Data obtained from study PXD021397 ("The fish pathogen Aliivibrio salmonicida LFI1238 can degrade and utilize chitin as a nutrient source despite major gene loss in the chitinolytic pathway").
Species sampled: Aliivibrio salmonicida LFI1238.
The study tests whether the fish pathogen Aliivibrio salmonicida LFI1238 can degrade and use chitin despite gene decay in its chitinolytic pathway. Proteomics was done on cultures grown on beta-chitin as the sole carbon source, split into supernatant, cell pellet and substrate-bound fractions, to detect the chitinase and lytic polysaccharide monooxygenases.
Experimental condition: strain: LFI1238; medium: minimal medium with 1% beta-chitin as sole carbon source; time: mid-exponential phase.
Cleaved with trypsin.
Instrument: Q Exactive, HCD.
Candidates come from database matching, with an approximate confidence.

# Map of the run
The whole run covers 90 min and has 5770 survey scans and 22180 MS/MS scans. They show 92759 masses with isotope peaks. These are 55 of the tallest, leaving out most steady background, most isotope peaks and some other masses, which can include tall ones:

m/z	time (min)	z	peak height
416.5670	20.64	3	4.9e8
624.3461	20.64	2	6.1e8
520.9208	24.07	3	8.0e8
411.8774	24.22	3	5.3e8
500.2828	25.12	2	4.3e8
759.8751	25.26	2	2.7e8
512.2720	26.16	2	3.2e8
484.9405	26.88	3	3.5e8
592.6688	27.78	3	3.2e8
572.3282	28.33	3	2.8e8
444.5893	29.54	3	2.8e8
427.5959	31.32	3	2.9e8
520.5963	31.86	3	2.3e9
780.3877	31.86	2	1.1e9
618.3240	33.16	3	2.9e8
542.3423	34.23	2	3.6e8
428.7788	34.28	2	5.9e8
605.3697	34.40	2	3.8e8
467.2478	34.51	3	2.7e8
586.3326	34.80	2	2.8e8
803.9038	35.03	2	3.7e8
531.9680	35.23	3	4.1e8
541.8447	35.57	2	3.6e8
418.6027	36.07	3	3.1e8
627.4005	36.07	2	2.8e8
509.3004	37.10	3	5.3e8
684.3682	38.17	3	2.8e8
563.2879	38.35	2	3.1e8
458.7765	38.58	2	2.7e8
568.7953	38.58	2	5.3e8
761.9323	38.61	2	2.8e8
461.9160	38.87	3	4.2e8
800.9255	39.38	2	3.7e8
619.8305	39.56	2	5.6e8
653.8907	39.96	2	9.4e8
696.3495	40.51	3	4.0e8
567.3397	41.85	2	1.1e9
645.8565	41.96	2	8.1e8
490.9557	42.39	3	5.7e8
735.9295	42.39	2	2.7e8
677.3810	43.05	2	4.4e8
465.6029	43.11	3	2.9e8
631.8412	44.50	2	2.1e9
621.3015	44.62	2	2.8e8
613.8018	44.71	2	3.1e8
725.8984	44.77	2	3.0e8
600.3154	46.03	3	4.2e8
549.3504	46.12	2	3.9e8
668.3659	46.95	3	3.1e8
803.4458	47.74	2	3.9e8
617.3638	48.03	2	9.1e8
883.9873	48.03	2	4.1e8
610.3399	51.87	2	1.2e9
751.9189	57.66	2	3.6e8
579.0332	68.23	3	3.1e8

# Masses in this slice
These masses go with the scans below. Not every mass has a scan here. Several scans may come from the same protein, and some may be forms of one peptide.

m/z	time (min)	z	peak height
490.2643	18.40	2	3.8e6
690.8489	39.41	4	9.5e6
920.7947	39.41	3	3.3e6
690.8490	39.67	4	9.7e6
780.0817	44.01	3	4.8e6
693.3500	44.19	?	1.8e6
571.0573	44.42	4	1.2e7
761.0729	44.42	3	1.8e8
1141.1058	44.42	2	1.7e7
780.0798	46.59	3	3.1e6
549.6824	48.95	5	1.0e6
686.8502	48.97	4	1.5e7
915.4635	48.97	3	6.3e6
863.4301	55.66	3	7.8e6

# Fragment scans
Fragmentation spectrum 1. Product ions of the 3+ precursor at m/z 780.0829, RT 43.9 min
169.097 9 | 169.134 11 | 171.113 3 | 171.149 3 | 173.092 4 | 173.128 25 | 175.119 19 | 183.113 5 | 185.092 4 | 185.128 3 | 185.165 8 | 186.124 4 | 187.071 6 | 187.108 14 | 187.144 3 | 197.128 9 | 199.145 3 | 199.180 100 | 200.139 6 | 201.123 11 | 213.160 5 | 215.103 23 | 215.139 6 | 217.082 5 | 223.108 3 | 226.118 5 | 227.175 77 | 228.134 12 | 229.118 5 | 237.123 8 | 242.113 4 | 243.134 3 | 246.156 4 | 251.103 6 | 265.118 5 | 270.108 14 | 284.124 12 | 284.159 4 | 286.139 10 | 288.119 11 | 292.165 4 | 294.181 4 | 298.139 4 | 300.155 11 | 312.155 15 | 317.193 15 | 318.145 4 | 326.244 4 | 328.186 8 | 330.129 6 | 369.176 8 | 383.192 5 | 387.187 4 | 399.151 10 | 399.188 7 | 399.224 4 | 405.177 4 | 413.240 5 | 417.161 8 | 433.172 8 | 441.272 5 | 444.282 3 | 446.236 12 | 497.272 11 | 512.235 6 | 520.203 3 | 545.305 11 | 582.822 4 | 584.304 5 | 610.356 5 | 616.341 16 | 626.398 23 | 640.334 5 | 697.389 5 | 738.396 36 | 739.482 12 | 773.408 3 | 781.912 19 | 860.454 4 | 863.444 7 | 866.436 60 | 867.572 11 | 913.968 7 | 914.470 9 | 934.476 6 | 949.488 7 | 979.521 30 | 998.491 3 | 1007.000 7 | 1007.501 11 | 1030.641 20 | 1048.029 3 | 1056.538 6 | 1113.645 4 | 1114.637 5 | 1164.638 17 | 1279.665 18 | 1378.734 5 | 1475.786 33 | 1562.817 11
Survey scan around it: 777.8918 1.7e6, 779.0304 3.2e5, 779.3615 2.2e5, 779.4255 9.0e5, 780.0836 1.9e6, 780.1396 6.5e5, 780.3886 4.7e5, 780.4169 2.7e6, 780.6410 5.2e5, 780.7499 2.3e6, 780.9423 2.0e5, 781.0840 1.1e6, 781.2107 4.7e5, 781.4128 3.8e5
Putative peptide: LLVDATYSPVDK[+57.0215]ISYAVEAAR
Match probability: 90%
From: DNA-directed RNA polymerase subunit alpha (rpoA, B6EPU9)
Fragment matches: 169.134 [PV-CO internal], 171.113 [AV internal], 173.092 [AT internal], 173.128 [IS-CO internal], 175.119 [y1], 183.113 [IS-H2O internal], 185.092 [SP internal], 185.165 [LV-CO internal], 187.071 [DA internal], 187.108 [VD-CO internal], 197.128 [PV internal], 199.180 [a2], 201.123 [IS internal], 213.160 [LV internal], 215.103 [VD internal], 223.108 [YS-CO internal], 227.175 [b2], 229.118 [VE internal], 237.123 [TY-CO internal], 246.156 [y2], 251.103 [YS internal], 265.118 [TY internal], 270.108 [DAT-H2O internal], 284.159 [SPV internal], 286.139 [VDA internal], 288.119 [DAT internal], 300.155 [AVE internal], 312.155 [PVD internal], 317.193 [y3], 326.244 [b3], 328.186 [LVD internal], 387.187 [VDAT internal], 399.188 [SPVD internal], 399.224 [LVDA internal], 441.272 [b4], 446.236 [y4], 497.272 [PVDK[+57.0215] internal], 545.305 [y5], 582.822 [y10++], 610.356 [PVDK[+57.0215]I internal], 616.341 [y6], 640.334 [y11++], 697.389 [PVDK[+57.0215]IS internal], 738.396 [y13++], 781.912 [y14++], 863.444 [b8], 866.436 [y8], 913.968 [y16++], 914.470 [y16++ isotope], 949.488 [y17++], 979.521 [y9], 998.491 [y18-NH3++], 1007.000 [y18++], 1007.501 [y18++ isotope], 1048.029 [y19-NH3++], 1056.538 [y19++], 1164.638 [y10], 1279.665 [y11], 1378.734 [y12], 1475.786 [y13], 1562.817 [y14]

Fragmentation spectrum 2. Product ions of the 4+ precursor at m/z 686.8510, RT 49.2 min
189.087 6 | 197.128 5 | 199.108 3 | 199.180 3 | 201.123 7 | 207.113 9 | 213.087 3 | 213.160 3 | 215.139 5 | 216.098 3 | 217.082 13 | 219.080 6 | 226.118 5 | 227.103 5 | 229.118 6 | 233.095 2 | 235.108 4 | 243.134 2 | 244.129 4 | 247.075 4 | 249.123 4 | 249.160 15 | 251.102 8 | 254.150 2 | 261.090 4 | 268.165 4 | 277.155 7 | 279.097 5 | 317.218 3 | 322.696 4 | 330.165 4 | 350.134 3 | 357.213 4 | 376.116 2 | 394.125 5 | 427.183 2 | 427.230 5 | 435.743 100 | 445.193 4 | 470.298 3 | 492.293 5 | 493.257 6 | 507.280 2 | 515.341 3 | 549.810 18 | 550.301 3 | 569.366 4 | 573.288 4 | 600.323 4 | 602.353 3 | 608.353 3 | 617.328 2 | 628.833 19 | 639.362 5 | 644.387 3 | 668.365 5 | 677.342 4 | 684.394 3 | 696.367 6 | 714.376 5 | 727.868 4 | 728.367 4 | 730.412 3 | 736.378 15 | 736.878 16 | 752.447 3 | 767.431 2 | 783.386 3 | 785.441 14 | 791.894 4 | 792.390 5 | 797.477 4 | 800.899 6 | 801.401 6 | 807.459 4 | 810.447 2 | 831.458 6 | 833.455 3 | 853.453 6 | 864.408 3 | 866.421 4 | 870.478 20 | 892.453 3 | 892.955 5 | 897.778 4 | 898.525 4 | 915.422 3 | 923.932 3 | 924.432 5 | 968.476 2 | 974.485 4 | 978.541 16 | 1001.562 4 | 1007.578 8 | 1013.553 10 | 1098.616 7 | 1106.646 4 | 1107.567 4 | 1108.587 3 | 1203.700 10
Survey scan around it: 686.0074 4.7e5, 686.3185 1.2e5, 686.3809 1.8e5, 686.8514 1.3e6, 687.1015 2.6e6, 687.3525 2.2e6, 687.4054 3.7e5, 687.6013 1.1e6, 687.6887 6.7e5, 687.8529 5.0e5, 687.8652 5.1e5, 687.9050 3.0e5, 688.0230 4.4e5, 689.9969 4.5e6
Putative peptide: TDLDKLVIDMETNGTLDPEEAIRR
Match probability: 99%
From: DNA-directed RNA polymerase subunit alpha (rpoA, B6EPU9)
Fragment matches: 189.087 [a2], 197.128 [TL-H2O internal], 199.108 [PE-CO internal], 201.123 [DL-CO internal], 213.087 [DP internal], 213.160 [LV internal], 215.139 [TL internal], 216.098 [TN internal], 217.082 [b2], 219.080 [DM-CO internal], 227.103 [PE internal], 229.118 [DL internal], 233.095 [ME-CO internal], 244.129 [DK internal], 247.075 [DM internal], 261.090 [ME internal], 322.696 [y5++], 330.165 [b3], 357.213 [LDK internal], 376.116 [DME internal], 427.183 [b4-H2O], 427.230 [y7-NH3++], 435.743 [y7++], 445.193 [b4], 470.298 [LDKL internal], 493.257 [y8++], 507.280 [b9++], 515.341 [y4], 573.288 [b5], 600.323 [y10++], 628.833 [y11++], 644.387 [y5], 668.365 [b6-H2O], 677.342 [y12-NH3++], 696.367 [PEEAIR internal], 727.868 [y13-NH3++], 728.367 [y13-NH3++ isotope], 736.378 [y13++], 736.878 [y13++ isotope], 767.431 [b7-H2O], 785.441 [b7], 791.894 [y14-H2O++], 792.390 [y14-NH3++], 800.899 [y14++], 801.401 [y14++ isotope], 853.453 [y7-NH3], 866.421 [y15++], 870.478 [y7], 898.525 [b8], 915.422 [y16-NH3++], 923.932 [y16++], 924.432 [y16++ isotope], 968.476 [y8-NH3], 1013.553 [b9]
Likely also present: LYADTFNKEPELFGFIR, 3+, precursor 687.36. Ions: 277.155 [b2], 492.293 [y4], 639.362 [y5], 752.447 [y6], 978.541 [y8]

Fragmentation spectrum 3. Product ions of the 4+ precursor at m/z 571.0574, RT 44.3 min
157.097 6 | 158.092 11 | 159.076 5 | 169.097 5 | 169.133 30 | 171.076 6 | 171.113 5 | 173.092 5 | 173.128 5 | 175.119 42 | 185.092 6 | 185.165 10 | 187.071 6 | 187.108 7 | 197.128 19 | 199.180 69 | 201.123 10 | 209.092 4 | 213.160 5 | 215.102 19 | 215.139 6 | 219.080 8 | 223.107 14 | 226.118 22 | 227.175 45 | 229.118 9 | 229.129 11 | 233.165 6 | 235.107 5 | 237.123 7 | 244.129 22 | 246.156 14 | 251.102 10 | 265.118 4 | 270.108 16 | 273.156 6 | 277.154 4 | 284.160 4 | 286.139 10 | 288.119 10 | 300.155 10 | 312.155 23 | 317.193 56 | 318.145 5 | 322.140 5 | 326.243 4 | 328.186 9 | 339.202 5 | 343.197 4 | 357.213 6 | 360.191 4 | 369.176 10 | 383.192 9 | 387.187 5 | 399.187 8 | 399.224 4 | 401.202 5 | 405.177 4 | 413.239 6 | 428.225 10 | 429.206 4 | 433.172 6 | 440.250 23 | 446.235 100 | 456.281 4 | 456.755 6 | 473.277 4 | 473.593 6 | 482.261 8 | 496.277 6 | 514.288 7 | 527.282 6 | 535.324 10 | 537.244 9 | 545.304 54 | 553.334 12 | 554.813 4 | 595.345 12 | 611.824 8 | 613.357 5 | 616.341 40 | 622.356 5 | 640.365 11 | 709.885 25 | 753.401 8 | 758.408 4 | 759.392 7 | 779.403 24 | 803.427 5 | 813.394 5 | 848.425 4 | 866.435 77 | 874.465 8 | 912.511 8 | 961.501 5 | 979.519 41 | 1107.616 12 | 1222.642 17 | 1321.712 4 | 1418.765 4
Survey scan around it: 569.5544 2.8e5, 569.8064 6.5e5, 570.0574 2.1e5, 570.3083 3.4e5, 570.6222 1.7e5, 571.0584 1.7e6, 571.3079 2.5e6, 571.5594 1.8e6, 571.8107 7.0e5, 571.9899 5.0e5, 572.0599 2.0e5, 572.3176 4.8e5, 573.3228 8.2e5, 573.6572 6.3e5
Against scan 1, the neutral mass is about 57.03 Da lighter. Recurring here: scan 1's y1, y2, y3, y4, y5, y6, y8 and y9. Moved by the same mass, divided by the ion's charge: that scan's y10 to 1107.616, y11 to 1222.642, y11++ to 611.824, y12 to 1321.712, y13 to 1418.765.
Putative peptide: LLVDATYSPVDKISYAVEAAR
Match probability: 99%
From: DNA-directed RNA polymerase subunit alpha (rpoA, B6EPU9)
Fragment matches: 157.097 [SP-CO internal], 158.092 [y1-NH3], 159.076 [DA-CO internal], 169.133 [PV-CO internal], 171.113 [AV internal], 173.092 [AT internal], 173.128 [IS-CO internal], 175.119 [y1], 185.092 [SP internal], 185.165 [LV-CO internal], 187.071 [DA internal], 187.108 [VD-CO internal], 197.128 [PV internal], 199.180 [a2], 201.123 [IS internal], 213.160 [LV internal], 215.102 [VD internal], 223.107 [YS-CO internal], 227.175 [b2], 229.118 [VE internal], 229.129 [y2-NH3], 235.107 [YA internal], 237.123 [TY-CO internal], 244.129 [DK internal], 246.156 [y2], 251.102 [YS internal], 265.118 [TY internal], 270.108 [DAT-H2O internal], 273.156 [y5++], 284.160 [SPV internal], 286.139 [VDA internal], 288.119 [DAT internal], 300.155 [AVE internal], 312.155 [PVD internal], 317.193 [y3], 322.140 [SYA internal], 326.243 [b3], 328.186 [LVD internal], 343.197 [VDK internal], 357.213 [DKI internal], 387.187 [VDAT internal], 399.187 [SPVD internal], 399.224 [LVDA internal], 428.225 [y4-H2O], 429.206 [y4-NH3], 440.250 [PVDK internal], 446.235 [y4], 456.281 [VDKI internal], 473.593 [y13+++], 545.304 [y5], 553.334 [PVDKI internal], 595.345 [b6-H2O], 611.824 [y11++], 613.357 [b6], 616.341 [y6], 640.365 [PVDKIS internal], 709.885 [y13++], 753.401 [y14++], 758.408 [b7-H2O], 779.403 [y7], 848.425 [y8-H2O], 866.435 [y8], 961.501 [y9-H2O], 979.519 [y9], 1107.616 [y10], 1222.642 [y11], 1321.712 [y12], 1418.765 [y13]

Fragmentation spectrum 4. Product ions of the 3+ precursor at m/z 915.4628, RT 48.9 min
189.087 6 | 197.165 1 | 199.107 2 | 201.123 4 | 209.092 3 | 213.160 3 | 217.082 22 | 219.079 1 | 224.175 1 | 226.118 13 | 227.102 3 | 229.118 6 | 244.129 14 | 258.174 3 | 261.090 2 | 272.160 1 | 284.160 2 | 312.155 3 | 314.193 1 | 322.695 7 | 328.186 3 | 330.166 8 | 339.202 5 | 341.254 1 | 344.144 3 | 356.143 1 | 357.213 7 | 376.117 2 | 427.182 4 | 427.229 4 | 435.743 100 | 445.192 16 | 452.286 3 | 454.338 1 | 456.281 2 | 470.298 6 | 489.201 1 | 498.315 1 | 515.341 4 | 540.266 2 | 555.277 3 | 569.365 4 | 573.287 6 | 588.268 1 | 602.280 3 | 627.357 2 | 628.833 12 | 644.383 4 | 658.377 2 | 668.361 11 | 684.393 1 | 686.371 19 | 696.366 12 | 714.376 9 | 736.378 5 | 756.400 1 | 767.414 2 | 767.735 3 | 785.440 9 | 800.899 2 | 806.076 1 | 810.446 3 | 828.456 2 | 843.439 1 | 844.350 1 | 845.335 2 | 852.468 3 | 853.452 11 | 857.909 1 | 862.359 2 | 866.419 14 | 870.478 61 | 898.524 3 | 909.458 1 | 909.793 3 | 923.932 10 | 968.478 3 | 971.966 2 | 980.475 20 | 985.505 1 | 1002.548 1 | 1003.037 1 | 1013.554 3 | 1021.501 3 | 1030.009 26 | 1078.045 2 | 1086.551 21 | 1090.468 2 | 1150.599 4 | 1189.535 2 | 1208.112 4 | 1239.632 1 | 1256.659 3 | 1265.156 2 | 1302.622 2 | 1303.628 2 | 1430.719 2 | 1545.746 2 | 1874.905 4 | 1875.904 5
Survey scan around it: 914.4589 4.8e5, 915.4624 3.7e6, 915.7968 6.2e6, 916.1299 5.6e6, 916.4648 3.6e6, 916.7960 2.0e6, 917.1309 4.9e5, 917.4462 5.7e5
The same neutral mass as scan 2, in a different charge state and at about the same time. The peaks in common include that scan's y5++, y7, y7++, y11++, y13++, y14++, y15++ and y16++.
Putative peptide: TDLDKLVIDMETNGTLDPEEAIRR
Match probability: 99%
From: DNA-directed RNA polymerase subunit alpha (rpoA, B6EPU9)
Fragment matches: 189.087 [a2], 199.107 [PE-CO internal], 201.123 [DL-CO internal], 209.092 [PE-H2O internal], 213.160 [LV internal], 217.082 [b2], 227.102 [PE internal], 229.118 [DL internal], 244.129 [DK internal], 258.174 [y4++], 261.090 [ME internal], 272.160 [GTL internal], 312.155 [b3-H2O], 314.193 [y2-NH3], 322.695 [y5++], 328.186 [VID internal], 330.166 [b3], 341.254 [KLV internal], 344.144 [DLD internal], 356.143 [PEE internal], 357.213 [LDK internal], 376.117 [DME internal], 427.182 [b4-H2O], 427.229 [y7-NH3++], 435.743 [y7++], 445.192 [b4], 454.338 [KLVI internal], 456.281 [DKLV internal], 470.298 [LDKL internal], 489.201 [IDME internal], 498.315 [y4-NH3], 515.341 [y4], 540.266 [PEEAI internal], 555.277 [b5-H2O], 573.287 [b5], 627.357 [y5-NH3], 628.833 [y11++], 644.383 [y5], 658.377 [a6], 668.361 [b6-H2O], 686.371 [b6], 696.366 [PEEAIR internal], 736.378 [y13++], 756.400 [y6-NH3], 785.440 [b7], 800.899 [y14++], 843.439 [y22+++], 852.468 [y7-H2O], 853.452 [y7-NH3], 857.909 [y15-NH3++], 866.419 [y15++], 870.478 [y7], 898.524 [b8], 909.458 [precursor-H2O+++], 909.793 [precursor-NH3+++], 923.932 [y16++], 968.478 [y8-NH3], 971.966 [y17-NH3++], 980.475 [y17++], 985.505 [y8], 1013.554 [b9], 1021.501 [y18-NH3++], 1030.009 [y18++], 1078.045 [y19-NH3++], 1086.551 [y19++], 1150.599 [y20++], 1208.112 [y21++], 1239.632 [y11-NH3], 1256.659 [y11], 1545.746 [b14], 1874.905 [b17], 1875.904 [b17 isotope]

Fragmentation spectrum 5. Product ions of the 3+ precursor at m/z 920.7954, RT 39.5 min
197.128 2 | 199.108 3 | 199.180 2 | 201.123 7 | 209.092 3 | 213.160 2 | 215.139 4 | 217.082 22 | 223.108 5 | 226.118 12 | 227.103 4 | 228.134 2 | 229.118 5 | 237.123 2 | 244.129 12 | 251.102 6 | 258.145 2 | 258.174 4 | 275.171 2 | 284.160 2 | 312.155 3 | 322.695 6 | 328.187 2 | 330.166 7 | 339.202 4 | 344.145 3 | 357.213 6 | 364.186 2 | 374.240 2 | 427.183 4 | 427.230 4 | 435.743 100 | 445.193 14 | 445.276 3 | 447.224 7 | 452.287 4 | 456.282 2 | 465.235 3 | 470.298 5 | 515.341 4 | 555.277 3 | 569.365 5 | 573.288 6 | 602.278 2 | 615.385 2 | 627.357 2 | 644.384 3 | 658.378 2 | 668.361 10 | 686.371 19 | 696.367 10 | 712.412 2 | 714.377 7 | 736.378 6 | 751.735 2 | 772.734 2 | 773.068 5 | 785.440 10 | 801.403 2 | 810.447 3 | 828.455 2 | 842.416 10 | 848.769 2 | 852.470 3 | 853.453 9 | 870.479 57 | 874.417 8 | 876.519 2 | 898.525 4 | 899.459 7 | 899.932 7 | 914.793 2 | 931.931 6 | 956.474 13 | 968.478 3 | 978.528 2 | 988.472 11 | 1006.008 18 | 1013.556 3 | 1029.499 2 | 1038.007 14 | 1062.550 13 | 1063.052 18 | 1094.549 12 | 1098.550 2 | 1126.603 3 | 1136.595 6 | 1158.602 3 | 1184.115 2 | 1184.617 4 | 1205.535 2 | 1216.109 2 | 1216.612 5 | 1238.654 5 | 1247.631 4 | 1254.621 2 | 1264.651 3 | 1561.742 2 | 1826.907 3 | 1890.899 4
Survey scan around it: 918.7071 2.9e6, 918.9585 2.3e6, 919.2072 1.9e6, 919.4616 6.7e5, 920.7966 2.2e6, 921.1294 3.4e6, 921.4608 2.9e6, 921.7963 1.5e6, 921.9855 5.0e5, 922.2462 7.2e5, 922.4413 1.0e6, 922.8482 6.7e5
Compared with scan 2, the neutral mass is about 15.99 Da heavier. The peaks in common include scan 2's b8, b9, y4, y5, y5++, y7, y7++ and y13++. Moved by the same mass, divided by the ion's charge: scan 2's y15++ to 874.417, y16++ to 931.931.
Putative peptide: TDLDKLVIDM[+15.9949]ETNGTLDPEEAIRR
Match probability: 99%
From: DNA-directed RNA polymerase subunit alpha (rpoA, B6EPU9)
Fragment matches: 197.128 [TL-H2O internal], 199.108 [PE-CO internal], 201.123 [DL-CO internal], 209.092 [PE-H2O internal], 213.160 [LV internal], 215.139 [TL internal], 217.082 [b2], 227.103 [PE internal], 229.118 [DL internal], 244.129 [DK internal], 258.174 [y4++], 312.155 [b3-H2O], 322.695 [y5++], 328.187 [VID internal], 330.166 [b3], 344.145 [DLD internal], 357.213 [LDK internal], 427.183 [b4-H2O], 427.230 [y7-NH3++], 435.743 [y7++], 445.193 [b4], 456.282 [DKLV internal], 470.298 [LDKL internal], 515.341 [y4], 555.277 [b5-H2O], 573.288 [b5], 627.357 [y5-NH3], 644.384 [y5], 658.378 [a6], 668.361 [b6-H2O], 686.371 [b6], 696.367 [PEEAIR internal], 736.378 [y13++], 785.440 [b7], 842.416 [y15-CH4SO++], 848.769 [y22+++], 852.470 [y7-H2O], 853.453 [y7-NH3], 870.479 [y7], 874.417 [y15++], 898.525 [b8], 899.459 [precursor-CH4SO+++], 899.932 [y16-CH4SO++], 914.793 [precursor-H2O+++], 931.931 [y16++], 956.474 [y17-CH4SO++], 968.478 [y8-NH3], 988.472 [y17++], 1006.008 [y18-CH4SO++], 1013.556 [b9], 1029.499 [y18-NH3++], 1038.007 [y18++], 1062.550 [y19-CH4SO++], 1063.052 [y19-CH4SO++ isotope], 1094.549 [y19++], 1126.603 [y20-CH4SO++], 1158.602 [y20++], 1184.115 [y21-CH4SO++], 1184.617 [y21-CH4SO++ isotope], 1216.109 [y21++], 1216.612 [y21++ isotope], 1238.654 [y11-H2O], 1561.742 [b14], 1826.907 [b17-CH4SO], 1890.899 [b17]

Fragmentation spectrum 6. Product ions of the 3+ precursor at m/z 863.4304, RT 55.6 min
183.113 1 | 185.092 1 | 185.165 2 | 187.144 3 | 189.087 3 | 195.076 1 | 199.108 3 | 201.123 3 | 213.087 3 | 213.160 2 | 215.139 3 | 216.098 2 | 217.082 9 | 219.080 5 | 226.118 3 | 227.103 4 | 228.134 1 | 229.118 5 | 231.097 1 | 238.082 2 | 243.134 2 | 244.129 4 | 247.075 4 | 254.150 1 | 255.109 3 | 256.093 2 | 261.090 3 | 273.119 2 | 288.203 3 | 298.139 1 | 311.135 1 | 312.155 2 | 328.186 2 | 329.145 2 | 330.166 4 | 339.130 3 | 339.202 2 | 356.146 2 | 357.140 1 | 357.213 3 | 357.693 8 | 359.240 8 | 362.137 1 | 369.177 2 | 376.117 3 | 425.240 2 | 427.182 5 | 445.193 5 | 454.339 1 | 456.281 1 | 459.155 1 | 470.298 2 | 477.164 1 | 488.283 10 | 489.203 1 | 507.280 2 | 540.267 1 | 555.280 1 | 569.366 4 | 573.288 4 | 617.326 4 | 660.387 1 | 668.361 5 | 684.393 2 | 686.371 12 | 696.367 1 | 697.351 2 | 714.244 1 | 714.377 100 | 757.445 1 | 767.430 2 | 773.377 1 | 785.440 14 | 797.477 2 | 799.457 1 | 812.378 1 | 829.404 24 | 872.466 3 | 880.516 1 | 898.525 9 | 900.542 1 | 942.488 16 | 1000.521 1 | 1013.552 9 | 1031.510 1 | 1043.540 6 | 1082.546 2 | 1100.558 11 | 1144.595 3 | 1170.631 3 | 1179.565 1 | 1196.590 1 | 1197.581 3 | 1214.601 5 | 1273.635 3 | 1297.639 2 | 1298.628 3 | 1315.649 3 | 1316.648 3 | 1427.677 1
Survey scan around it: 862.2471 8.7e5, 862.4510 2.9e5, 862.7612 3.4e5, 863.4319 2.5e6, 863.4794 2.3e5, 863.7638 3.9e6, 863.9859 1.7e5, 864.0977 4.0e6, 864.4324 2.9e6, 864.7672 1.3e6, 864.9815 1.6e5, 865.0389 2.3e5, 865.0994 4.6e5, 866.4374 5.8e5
Relative to scan 4, the neutral mass is about 156.10 Da lighter. Shared peaks include scan 4's b2, b3, b4, b5, b6, b7, b8 and b9. Moved by the same mass, divided by the ion's charge: scan 4's y4 to 359.240 (y3 here), y5 to 488.283 (y4 here), y7 to 714.377 (y6 here), y7++ to 357.693 (y6++ here), y8 to 829.404 (y7 here).
Putative peptide: TDLDKLVIDMETNGTLDPEEAIR
Match probability: 99%
From: DNA-directed RNA polymerase subunit alpha (rpoA, B6EPU9)
Fragment matches: 185.092 [DP-CO internal], 185.165 [LV-CO internal], 187.144 [TL-CO internal], 189.087 [a2], 199.108 [PE-CO internal], 201.123 [DL-CO internal], 213.087 [DP internal], 213.160 [LV internal], 215.139 [TL internal], 216.098 [TN internal], 217.082 [b2], 219.080 [DM-CO internal], 227.103 [PE internal], 229.118 [DL internal], 231.097 [ET internal], 244.129 [DK internal], 247.075 [DM internal], 255.109 [TNG-H2O internal], 261.090 [ME internal], 273.119 [TNG internal], 288.203 [y2], 312.155 [b3-H2O], 328.186 [VID internal], 330.166 [b3], 356.146 [PEE internal], 357.213 [LDK internal], 357.693 [y6++], 359.240 [y3], 362.137 [MET internal], 376.117 [DME internal], 427.182 [b4-H2O], 445.193 [b4], 454.339 [KLVI internal], 456.281 [DKLV internal], 470.298 [LDKL internal], 477.164 [DMET internal], 488.283 [y4], 489.203 [IDME internal], 507.280 [b9++], 540.267 [PEEAI internal], 555.280 [b5-H2O], 573.288 [b5], 617.326 [y5], 668.361 [b6-H2O], 686.371 [b6], 696.367 [y6-H2O], 697.351 [y6-NH3], 714.377 [y6], 757.445 [a7], 767.430 [b7-H2O], 773.377 [b14++], 785.440 [b7], 812.378 [y7-NH3], 829.404 [y7], 880.516 [b8-H2O], 898.525 [b8], 942.488 [y8], 1013.552 [b9], 1043.540 [y9], 1082.546 [y10-H2O], 1100.558 [y10], 1144.595 [b10], 1196.590 [y11-H2O], 1197.581 [y11-NH3], 1214.601 [y11], 1273.635 [b11], 1297.639 [y12-H2O], 1298.628 [y12-NH3], 1315.649 [y12], 1316.648 [y12 isotope], 1427.677 [y13-NH3]

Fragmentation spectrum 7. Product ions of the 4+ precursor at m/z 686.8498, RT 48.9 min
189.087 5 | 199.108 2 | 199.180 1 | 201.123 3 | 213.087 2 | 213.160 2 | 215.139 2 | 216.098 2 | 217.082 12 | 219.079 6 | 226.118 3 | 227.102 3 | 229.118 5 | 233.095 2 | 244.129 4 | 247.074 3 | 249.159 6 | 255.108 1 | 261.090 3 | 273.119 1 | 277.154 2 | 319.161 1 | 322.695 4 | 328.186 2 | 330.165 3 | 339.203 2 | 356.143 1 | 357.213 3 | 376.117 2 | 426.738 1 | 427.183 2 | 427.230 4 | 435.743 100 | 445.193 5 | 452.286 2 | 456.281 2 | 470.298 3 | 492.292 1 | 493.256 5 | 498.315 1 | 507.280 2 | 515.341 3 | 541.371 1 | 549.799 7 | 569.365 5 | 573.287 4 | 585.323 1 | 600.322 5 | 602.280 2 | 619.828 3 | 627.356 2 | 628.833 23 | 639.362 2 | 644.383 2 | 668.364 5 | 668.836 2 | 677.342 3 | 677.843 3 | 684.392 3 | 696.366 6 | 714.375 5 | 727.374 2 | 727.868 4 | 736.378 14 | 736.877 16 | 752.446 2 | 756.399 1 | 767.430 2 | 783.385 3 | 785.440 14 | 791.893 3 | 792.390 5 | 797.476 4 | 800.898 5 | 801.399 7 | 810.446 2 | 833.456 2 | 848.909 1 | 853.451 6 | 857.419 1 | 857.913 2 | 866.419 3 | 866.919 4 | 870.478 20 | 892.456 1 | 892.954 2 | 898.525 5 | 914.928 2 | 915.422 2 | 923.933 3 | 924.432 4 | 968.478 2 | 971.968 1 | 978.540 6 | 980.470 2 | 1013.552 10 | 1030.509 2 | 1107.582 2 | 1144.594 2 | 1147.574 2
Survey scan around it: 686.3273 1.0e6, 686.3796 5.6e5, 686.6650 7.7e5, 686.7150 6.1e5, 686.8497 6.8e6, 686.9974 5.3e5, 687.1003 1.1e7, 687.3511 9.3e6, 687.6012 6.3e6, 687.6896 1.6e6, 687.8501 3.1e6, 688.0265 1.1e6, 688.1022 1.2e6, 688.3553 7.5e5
Same neutral mass as scan 4, in a different charge state and at about the same time. The peaks in common include scan 4's y7, y7++, y11++, y13++, y14++, y15++, y16++ and y17++.
Putative peptide: TDLDKLVIDMETNGTLDPEEAIRR
Match probability: 99%
From: DNA-directed RNA polymerase subunit alpha (rpoA, B6EPU9)
Fragment matches: 189.087 [a2], 199.108 [PE-CO internal], 201.123 [DL-CO internal], 213.087 [DP internal], 213.160 [LV internal], 215.139 [TL internal], 216.098 [TN internal], 217.082 [b2], 219.079 [DM-CO internal], 227.102 [PE internal], 229.118 [DL internal], 233.095 [ME-CO internal], 244.129 [DK internal], 247.074 [DM internal], 255.108 [TNG-H2O internal], 261.090 [ME internal], 273.119 [TNG internal], 322.695 [y5++], 328.186 [VID internal], 330.165 [b3], 356.143 [PEE internal], 357.213 [LDK internal], 376.117 [DME internal], 426.738 [y7-H2O++], 427.183 [b4-H2O], 427.230 [y7-NH3++], 435.743 [y7++], 445.193 [b4], 456.281 [DKLV internal], 470.298 [LDKL internal], 493.256 [y8++], 498.315 [y4-NH3], 507.280 [b9++], 515.341 [y4], 549.799 [y9++], 573.287 [b5], 600.322 [y10++], 619.828 [y11-H2O++], 627.356 [y5-NH3], 628.833 [y11++], 644.383 [y5], 668.364 [b6-H2O], 677.342 [y12-NH3++], 677.843 [y12-NH3++ isotope], 696.366 [PEEAIR internal], 727.374 [y13-H2O++], 727.868 [y13-NH3++], 736.378 [y13++], 736.877 [y13++ isotope], 756.399 [y6-NH3], 767.430 [b7-H2O], 785.440 [b7], 791.893 [y14-H2O++], 792.390 [y14-NH3++], 800.898 [y14++], 801.399 [y14++ isotope], 853.451 [y7-NH3], 857.419 [b23+++], 857.913 [y15-NH3++], 866.419 [y15++], 866.919 [y15++ isotope], 870.478 [y7], 898.525 [b8], 914.928 [y16-H2O++], 915.422 [y16-NH3++], 923.933 [y16++], 924.432 [y16++ isotope], 968.478 [y8-NH3], 971.968 [y17-NH3++], 980.470 [y17++], 1013.552 [b9], 1144.594 [b10]
Likely also present: LYADTFNKEPELFGFIR, 3+, precursor 687.36. Ions: 277.154 [b2], 492.292 [y4], 639.362 [y5], 752.446 [y6], 978.540 [y8], 1107.582 [y9]

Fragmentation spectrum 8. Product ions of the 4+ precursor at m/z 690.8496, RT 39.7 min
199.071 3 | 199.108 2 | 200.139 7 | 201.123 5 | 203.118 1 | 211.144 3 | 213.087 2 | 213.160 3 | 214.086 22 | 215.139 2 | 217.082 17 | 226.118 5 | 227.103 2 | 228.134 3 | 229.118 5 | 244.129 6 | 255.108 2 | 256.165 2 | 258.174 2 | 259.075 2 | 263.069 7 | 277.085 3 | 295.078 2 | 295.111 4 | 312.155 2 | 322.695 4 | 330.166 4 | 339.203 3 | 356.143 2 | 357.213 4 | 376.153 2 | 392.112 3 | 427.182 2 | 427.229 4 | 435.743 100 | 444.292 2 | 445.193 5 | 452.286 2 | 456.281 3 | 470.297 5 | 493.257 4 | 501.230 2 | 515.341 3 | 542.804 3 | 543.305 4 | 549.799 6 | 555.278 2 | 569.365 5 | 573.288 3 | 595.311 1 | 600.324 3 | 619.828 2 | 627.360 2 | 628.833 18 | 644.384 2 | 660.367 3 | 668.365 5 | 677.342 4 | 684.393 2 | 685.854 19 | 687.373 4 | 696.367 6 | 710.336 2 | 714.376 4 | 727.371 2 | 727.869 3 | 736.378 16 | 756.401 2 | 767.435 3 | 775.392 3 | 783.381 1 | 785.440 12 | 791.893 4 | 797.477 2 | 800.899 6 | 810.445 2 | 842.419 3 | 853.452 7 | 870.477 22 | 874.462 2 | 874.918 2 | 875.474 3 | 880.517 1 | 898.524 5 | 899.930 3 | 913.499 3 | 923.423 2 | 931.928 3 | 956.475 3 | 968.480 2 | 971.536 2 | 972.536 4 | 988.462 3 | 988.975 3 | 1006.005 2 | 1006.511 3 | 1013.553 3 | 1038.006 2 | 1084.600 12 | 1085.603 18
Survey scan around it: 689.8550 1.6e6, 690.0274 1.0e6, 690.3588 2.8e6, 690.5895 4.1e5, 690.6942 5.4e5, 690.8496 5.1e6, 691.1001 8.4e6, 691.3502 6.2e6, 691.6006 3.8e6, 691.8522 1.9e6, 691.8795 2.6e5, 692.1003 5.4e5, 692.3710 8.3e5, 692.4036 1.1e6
The same neutral mass as scan 5, at another charge and at about the same time. The peaks in common include that scan's y4++, y5, y5++, y7, y7++, y13++, y16++ and y18++.
Putative peptide: TDLDKLVIDM[+15.9949]ETNGTLDPEEAIRR
Match probability: 99%
From: DNA-directed RNA polymerase subunit alpha (rpoA, B6EPU9)
Fragment matches: 199.071 [b2-H2O], 199.108 [PE-CO internal], 201.123 [DL-CO internal], 213.087 [DP internal], 213.160 [LV internal], 215.139 [TL internal], 217.082 [b2], 227.103 [PE internal], 229.118 [DL internal], 244.129 [DK internal], 258.174 [y4++], 259.075 [M[+15.9949]E-H2O internal], 263.069 [DM[+15.9949] internal], 277.085 [M[+15.9949]E internal], 312.155 [b3-H2O], 322.695 [y5++], 330.166 [b3], 356.143 [PEE internal], 357.213 [LDK internal], 376.153 [IDM[+15.9949] internal], 392.112 [DM[+15.9949]E internal], 427.182 [b4-H2O], 427.229 [y7-NH3++], 435.743 [y7++], 445.193 [b4], 456.281 [DKLV internal], 470.297 [LDKL internal], 493.257 [y8++], 515.341 [y4], 549.799 [y9++], 555.278 [b5-H2O], 573.288 [b5], 600.324 [y10++], 619.828 [y11-H2O++], 627.360 [y5-NH3], 628.833 [y11++], 644.384 [y5], 668.365 [b6-H2O], 677.342 [y12-NH3++], 685.854 [y12++], 696.367 [PEEAIR internal], 727.371 [y13-H2O++], 727.869 [y13-NH3++], 736.378 [y13++], 756.401 [y6-NH3], 767.435 [b7-H2O], 785.440 [b7], 791.893 [y14-H2O++], 800.899 [y14++], 853.452 [y7-NH3], 870.477 [y7], 880.517 [b8-H2O], 898.524 [b8], 899.930 [y16-CH4SO++], 923.423 [y16-NH3++], 931.928 [y16++], 968.480 [y8-NH3], 1006.005 [y18-CH4SO++], 1006.511 [y18-CH4SO++ isotope], 1013.553 [b9], 1038.006 [y18++]

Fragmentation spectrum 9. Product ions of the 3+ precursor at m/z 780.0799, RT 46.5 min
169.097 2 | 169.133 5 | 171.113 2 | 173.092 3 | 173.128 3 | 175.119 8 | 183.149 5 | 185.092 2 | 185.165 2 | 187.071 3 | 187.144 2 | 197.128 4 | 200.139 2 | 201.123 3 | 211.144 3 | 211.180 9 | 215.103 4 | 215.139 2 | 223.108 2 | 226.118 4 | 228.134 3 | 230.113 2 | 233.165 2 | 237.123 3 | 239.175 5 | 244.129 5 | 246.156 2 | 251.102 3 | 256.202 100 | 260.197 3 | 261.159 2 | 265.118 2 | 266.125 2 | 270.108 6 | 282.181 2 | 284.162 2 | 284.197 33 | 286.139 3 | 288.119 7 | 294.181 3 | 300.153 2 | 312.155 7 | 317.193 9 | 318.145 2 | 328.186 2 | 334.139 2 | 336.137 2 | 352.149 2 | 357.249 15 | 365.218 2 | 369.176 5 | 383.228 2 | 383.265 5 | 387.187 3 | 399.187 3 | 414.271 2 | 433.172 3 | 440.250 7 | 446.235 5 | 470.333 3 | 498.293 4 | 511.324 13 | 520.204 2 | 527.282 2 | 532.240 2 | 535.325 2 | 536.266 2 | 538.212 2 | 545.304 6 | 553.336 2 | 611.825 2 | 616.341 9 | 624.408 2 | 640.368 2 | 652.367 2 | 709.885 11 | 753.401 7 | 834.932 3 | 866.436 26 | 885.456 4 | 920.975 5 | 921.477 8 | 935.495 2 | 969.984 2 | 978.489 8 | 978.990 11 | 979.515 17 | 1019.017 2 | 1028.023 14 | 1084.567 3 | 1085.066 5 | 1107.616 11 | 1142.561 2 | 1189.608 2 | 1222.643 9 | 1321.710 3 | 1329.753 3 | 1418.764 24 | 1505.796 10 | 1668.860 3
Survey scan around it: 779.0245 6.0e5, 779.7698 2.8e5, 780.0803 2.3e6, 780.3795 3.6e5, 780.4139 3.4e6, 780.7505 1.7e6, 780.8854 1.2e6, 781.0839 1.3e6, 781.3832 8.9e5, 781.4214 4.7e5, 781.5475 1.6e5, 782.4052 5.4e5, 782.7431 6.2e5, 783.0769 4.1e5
Same precursor as scan 1, but 3 min later. A modification may sit on another residue here, which would move the fragments between the two sites. The peaks in common include scan 1's y1, y2, y3, y4, y5, y6, y8 and y9.
Putative peptide: [+57.0215]-LLVDATYSPVDKISYAVEAAR
Match probability: 85%
Other candidates: anything else 15%
From: DNA-directed RNA polymerase subunit alpha (rpoA, B6EPU9)
Fragment matches: 169.133 [PV-CO internal], 171.113 [b1], 173.092 [AT internal], 173.128 [IS-CO internal], 175.119 [y1], 185.092 [SP internal], 187.071 [DA internal], 197.128 [PV internal], 201.123 [IS internal], 215.103 [VD internal], 223.108 [YS-CO internal], 237.123 [TY-CO internal], 244.129 [DK internal], 246.156 [y2], 251.102 [YS internal], 256.202 [a2], 265.118 [TY internal], 270.108 [DAT-H2O internal], 284.162 [SPV internal], 284.197 [b2], 286.139 [VDA internal], 288.119 [DAT internal], 300.153 [AVE internal], 312.155 [PVD internal], 317.193 [y3], 328.186 [LVD internal], 334.139 [TYS-H2O internal], 352.149 [TYS internal], 383.265 [b3], 387.187 [VDAT internal], 399.187 [SPVD internal], 440.250 [PVDK internal], 446.235 [y4], 498.293 [b4], 545.304 [y5], 553.336 [PVDKI internal], 611.825 [y11++], 616.341 [y6], 640.368 [PVDKIS internal], 652.367 [b6-H2O], 709.885 [y13++], 753.401 [y14++], 834.932 [y15++], 866.436 [y8], 885.456 [y16++], 920.975 [y17++], 921.477 [y17++ isotope], 969.984 [y18-NH3++], 978.489 [y18++], 978.990 [y18++ isotope], 979.515 [y9], 1019.017 [y19-H2O++], 1028.023 [y19++], 1084.567 [y20++], 1085.066 [y20++ isotope], 1107.616 [y10], 1222.643 [y11], 1321.710 [y12], 1418.764 [y13], 1505.796 [y14], 1668.860 [y15]

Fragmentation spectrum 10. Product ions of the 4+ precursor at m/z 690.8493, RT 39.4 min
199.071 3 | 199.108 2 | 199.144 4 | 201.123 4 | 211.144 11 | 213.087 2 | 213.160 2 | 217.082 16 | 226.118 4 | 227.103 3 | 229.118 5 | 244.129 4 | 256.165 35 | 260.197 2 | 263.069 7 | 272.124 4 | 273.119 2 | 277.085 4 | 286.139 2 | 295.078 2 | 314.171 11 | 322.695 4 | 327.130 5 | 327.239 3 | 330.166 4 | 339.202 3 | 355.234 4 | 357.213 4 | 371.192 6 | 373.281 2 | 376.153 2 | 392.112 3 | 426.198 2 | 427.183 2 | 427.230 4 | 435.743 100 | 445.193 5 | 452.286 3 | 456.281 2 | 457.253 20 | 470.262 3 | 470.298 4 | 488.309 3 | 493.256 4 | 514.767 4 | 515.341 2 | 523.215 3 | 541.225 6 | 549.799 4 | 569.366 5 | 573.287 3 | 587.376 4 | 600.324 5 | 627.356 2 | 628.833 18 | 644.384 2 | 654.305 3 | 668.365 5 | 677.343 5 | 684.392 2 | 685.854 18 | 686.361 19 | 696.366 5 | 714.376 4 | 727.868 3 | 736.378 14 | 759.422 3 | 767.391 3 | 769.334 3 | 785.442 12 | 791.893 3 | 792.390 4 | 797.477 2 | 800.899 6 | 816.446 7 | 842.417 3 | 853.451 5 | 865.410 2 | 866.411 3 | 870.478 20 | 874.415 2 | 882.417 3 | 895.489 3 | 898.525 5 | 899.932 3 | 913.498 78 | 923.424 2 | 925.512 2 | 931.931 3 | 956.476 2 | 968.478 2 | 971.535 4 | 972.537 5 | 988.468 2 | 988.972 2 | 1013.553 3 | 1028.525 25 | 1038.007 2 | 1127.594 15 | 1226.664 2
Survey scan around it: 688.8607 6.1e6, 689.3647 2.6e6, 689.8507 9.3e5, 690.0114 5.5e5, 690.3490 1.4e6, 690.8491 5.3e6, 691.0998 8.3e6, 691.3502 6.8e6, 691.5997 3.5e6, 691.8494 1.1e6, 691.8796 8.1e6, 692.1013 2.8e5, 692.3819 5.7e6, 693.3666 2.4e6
The same precursor as scan 8 and at about the same time. Recurring here: scan 8's y9++, y10++, y11++, y12++, y13++, y14++, y16++ and y18++.
Putative peptide: TDLDKLVIDM[+15.9949]ETNGTLDPEEAIRR
Match probability: 99%
From: DNA-directed RNA polymerase subunit alpha (rpoA, B6EPU9)
Fragment matches: 199.071 [b2-H2O], 199.108 [PE-CO internal], 201.123 [DL-CO internal], 213.087 [DP internal], 213.160 [LV internal], 217.082 [b2], 227.103 [PE internal], 229.118 [DL internal], 244.129 [DK internal], 263.069 [DM[+15.9949] internal], 273.119 [TNG internal], 277.085 [M[+15.9949]E internal], 314.171 [EAI internal], 322.695 [y5++], 330.166 [b3], 357.213 [LDK internal], 376.153 [IDM[+15.9949] internal], 392.112 [DM[+15.9949]E internal], 427.183 [b4-H2O], 427.230 [y7-NH3++], 435.743 [y7++], 445.193 [b4], 456.281 [DKLV internal], 470.298 [LDKL internal], 493.256 [y8++], 515.341 [y4], 549.799 [y9++], 573.287 [b5], 600.324 [y10++], 627.356 [y5-NH3], 628.833 [y11++], 644.384 [y5], 668.365 [b6-H2O], 677.343 [y12-NH3++], 685.854 [y12++], 686.361 [y12++ isotope], 696.366 [PEEAIR internal], 727.868 [y13-NH3++], 736.378 [y13++], 785.442 [b7], 791.893 [y14-H2O++], 792.390 [y14-NH3++], 800.899 [y14++], 842.417 [y15-CH4SO++], 853.451 [y7-NH3], 865.410 [y15-H2O++], 870.478 [y7], 874.415 [y15++], 898.525 [b8], 899.932 [y16-CH4SO++], 923.424 [y16-NH3++], 931.931 [y16++], 956.476 [y17-CH4SO++], 968.478 [y8-NH3], 988.468 [y17++], 988.972 [y17++ isotope], 1013.553 [b9], 1038.007 [y18++]

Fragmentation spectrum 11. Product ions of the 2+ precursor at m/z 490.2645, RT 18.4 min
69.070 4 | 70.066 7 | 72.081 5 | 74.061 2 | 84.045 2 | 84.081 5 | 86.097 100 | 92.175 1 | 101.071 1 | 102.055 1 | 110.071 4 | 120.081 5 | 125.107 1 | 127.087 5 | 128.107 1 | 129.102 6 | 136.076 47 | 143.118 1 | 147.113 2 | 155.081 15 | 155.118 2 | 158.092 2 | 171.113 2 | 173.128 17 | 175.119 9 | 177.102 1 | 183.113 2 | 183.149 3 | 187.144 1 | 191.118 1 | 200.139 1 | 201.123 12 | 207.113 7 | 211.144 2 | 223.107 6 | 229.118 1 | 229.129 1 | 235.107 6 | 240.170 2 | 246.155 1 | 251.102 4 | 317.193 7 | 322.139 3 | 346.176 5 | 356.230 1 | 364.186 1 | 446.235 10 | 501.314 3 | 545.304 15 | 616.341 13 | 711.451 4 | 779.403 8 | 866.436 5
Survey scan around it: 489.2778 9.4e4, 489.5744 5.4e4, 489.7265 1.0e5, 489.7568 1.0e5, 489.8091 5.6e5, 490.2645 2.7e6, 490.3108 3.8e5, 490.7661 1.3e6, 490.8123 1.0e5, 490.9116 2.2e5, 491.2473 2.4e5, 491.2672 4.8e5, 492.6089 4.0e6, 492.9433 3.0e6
Against scan 3, the neutral mass is about 1301.69 Da lighter. The peaks in common include scan 3's y1, y2, y3, y4, y5, y6, y7 and y8.
Putative peptide: ISYAVEAAR
Match probability: 99%
From: DNA-directed RNA polymerase subunit alpha (rpoA, B6EPU9)
Fragment matches: 72.081 [immonium V], 84.045 [immonium E-H2O], 86.097 [immonium L/I], 102.055 [immonium E], 136.076 [immonium Y], 143.118 [AV-CO internal], 158.092 [y1-NH3], 171.113 [AV internal], 173.128 [a2], 175.119 [y1], 183.113 [b2-H2O], 201.123 [b2], 207.113 [YA-CO internal], 223.107 [SY-CO internal], 229.118 [VE internal], 229.129 [y2-NH3], 235.107 [YA internal], 246.155 [y2], 251.102 [SY internal], 317.193 [y3], 322.139 [SYA internal], 346.176 [b3-H2O], 364.186 [b3], 446.235 [y4], 545.304 [y5], 616.341 [y6], 779.403 [y7], 866.436 [y8]

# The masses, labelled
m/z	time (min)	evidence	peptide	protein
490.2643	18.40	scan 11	ISYAVEAAR	rpoA
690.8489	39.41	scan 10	TDLDKLVIDM[+15.9949]ETNGTLDPEEAIRR	rpoA
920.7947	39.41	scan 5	TDLDKLVIDM[+15.9949]ETNGTLDPEEAIRR	rpoA
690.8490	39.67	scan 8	TDLDKLVIDM[+15.9949]ETNGTLDPEEAIRR	rpoA
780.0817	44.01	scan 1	LLVDATYSPVDK[+57.0215]ISYAVEAAR	rpoA
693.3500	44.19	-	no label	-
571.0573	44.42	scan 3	LLVDATYSPVDKISYAVEAAR	rpoA
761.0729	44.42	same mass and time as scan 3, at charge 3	LLVDATYSPVDKISYAVEAAR	rpoA
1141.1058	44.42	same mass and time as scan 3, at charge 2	LLVDATYSPVDKISYAVEAAR	rpoA
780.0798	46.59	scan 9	[+57.0215]-LLVDATYSPVDKISYAVEAAR	rpoA
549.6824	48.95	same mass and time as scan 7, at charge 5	TDLDKLVIDMETNGTLDPEEAIRR	rpoA
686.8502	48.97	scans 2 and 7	TDLDKLVIDMETNGTLDPEEAIRR	rpoA
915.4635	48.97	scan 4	TDLDKLVIDMETNGTLDPEEAIRR	rpoA
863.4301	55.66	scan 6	TDLDKLVIDMETNGTLDPEEAIR	rpoA

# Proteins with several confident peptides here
- Scans 1, 2, 3, 4, 5, 6, 7, 8, 9, 10 and 11: 4 peptides of DNA-directed RNA polymerase subunit alpha (rpoA, B6EPU9). These scans cover residues 171-191 and 196-219 of its 329 residues.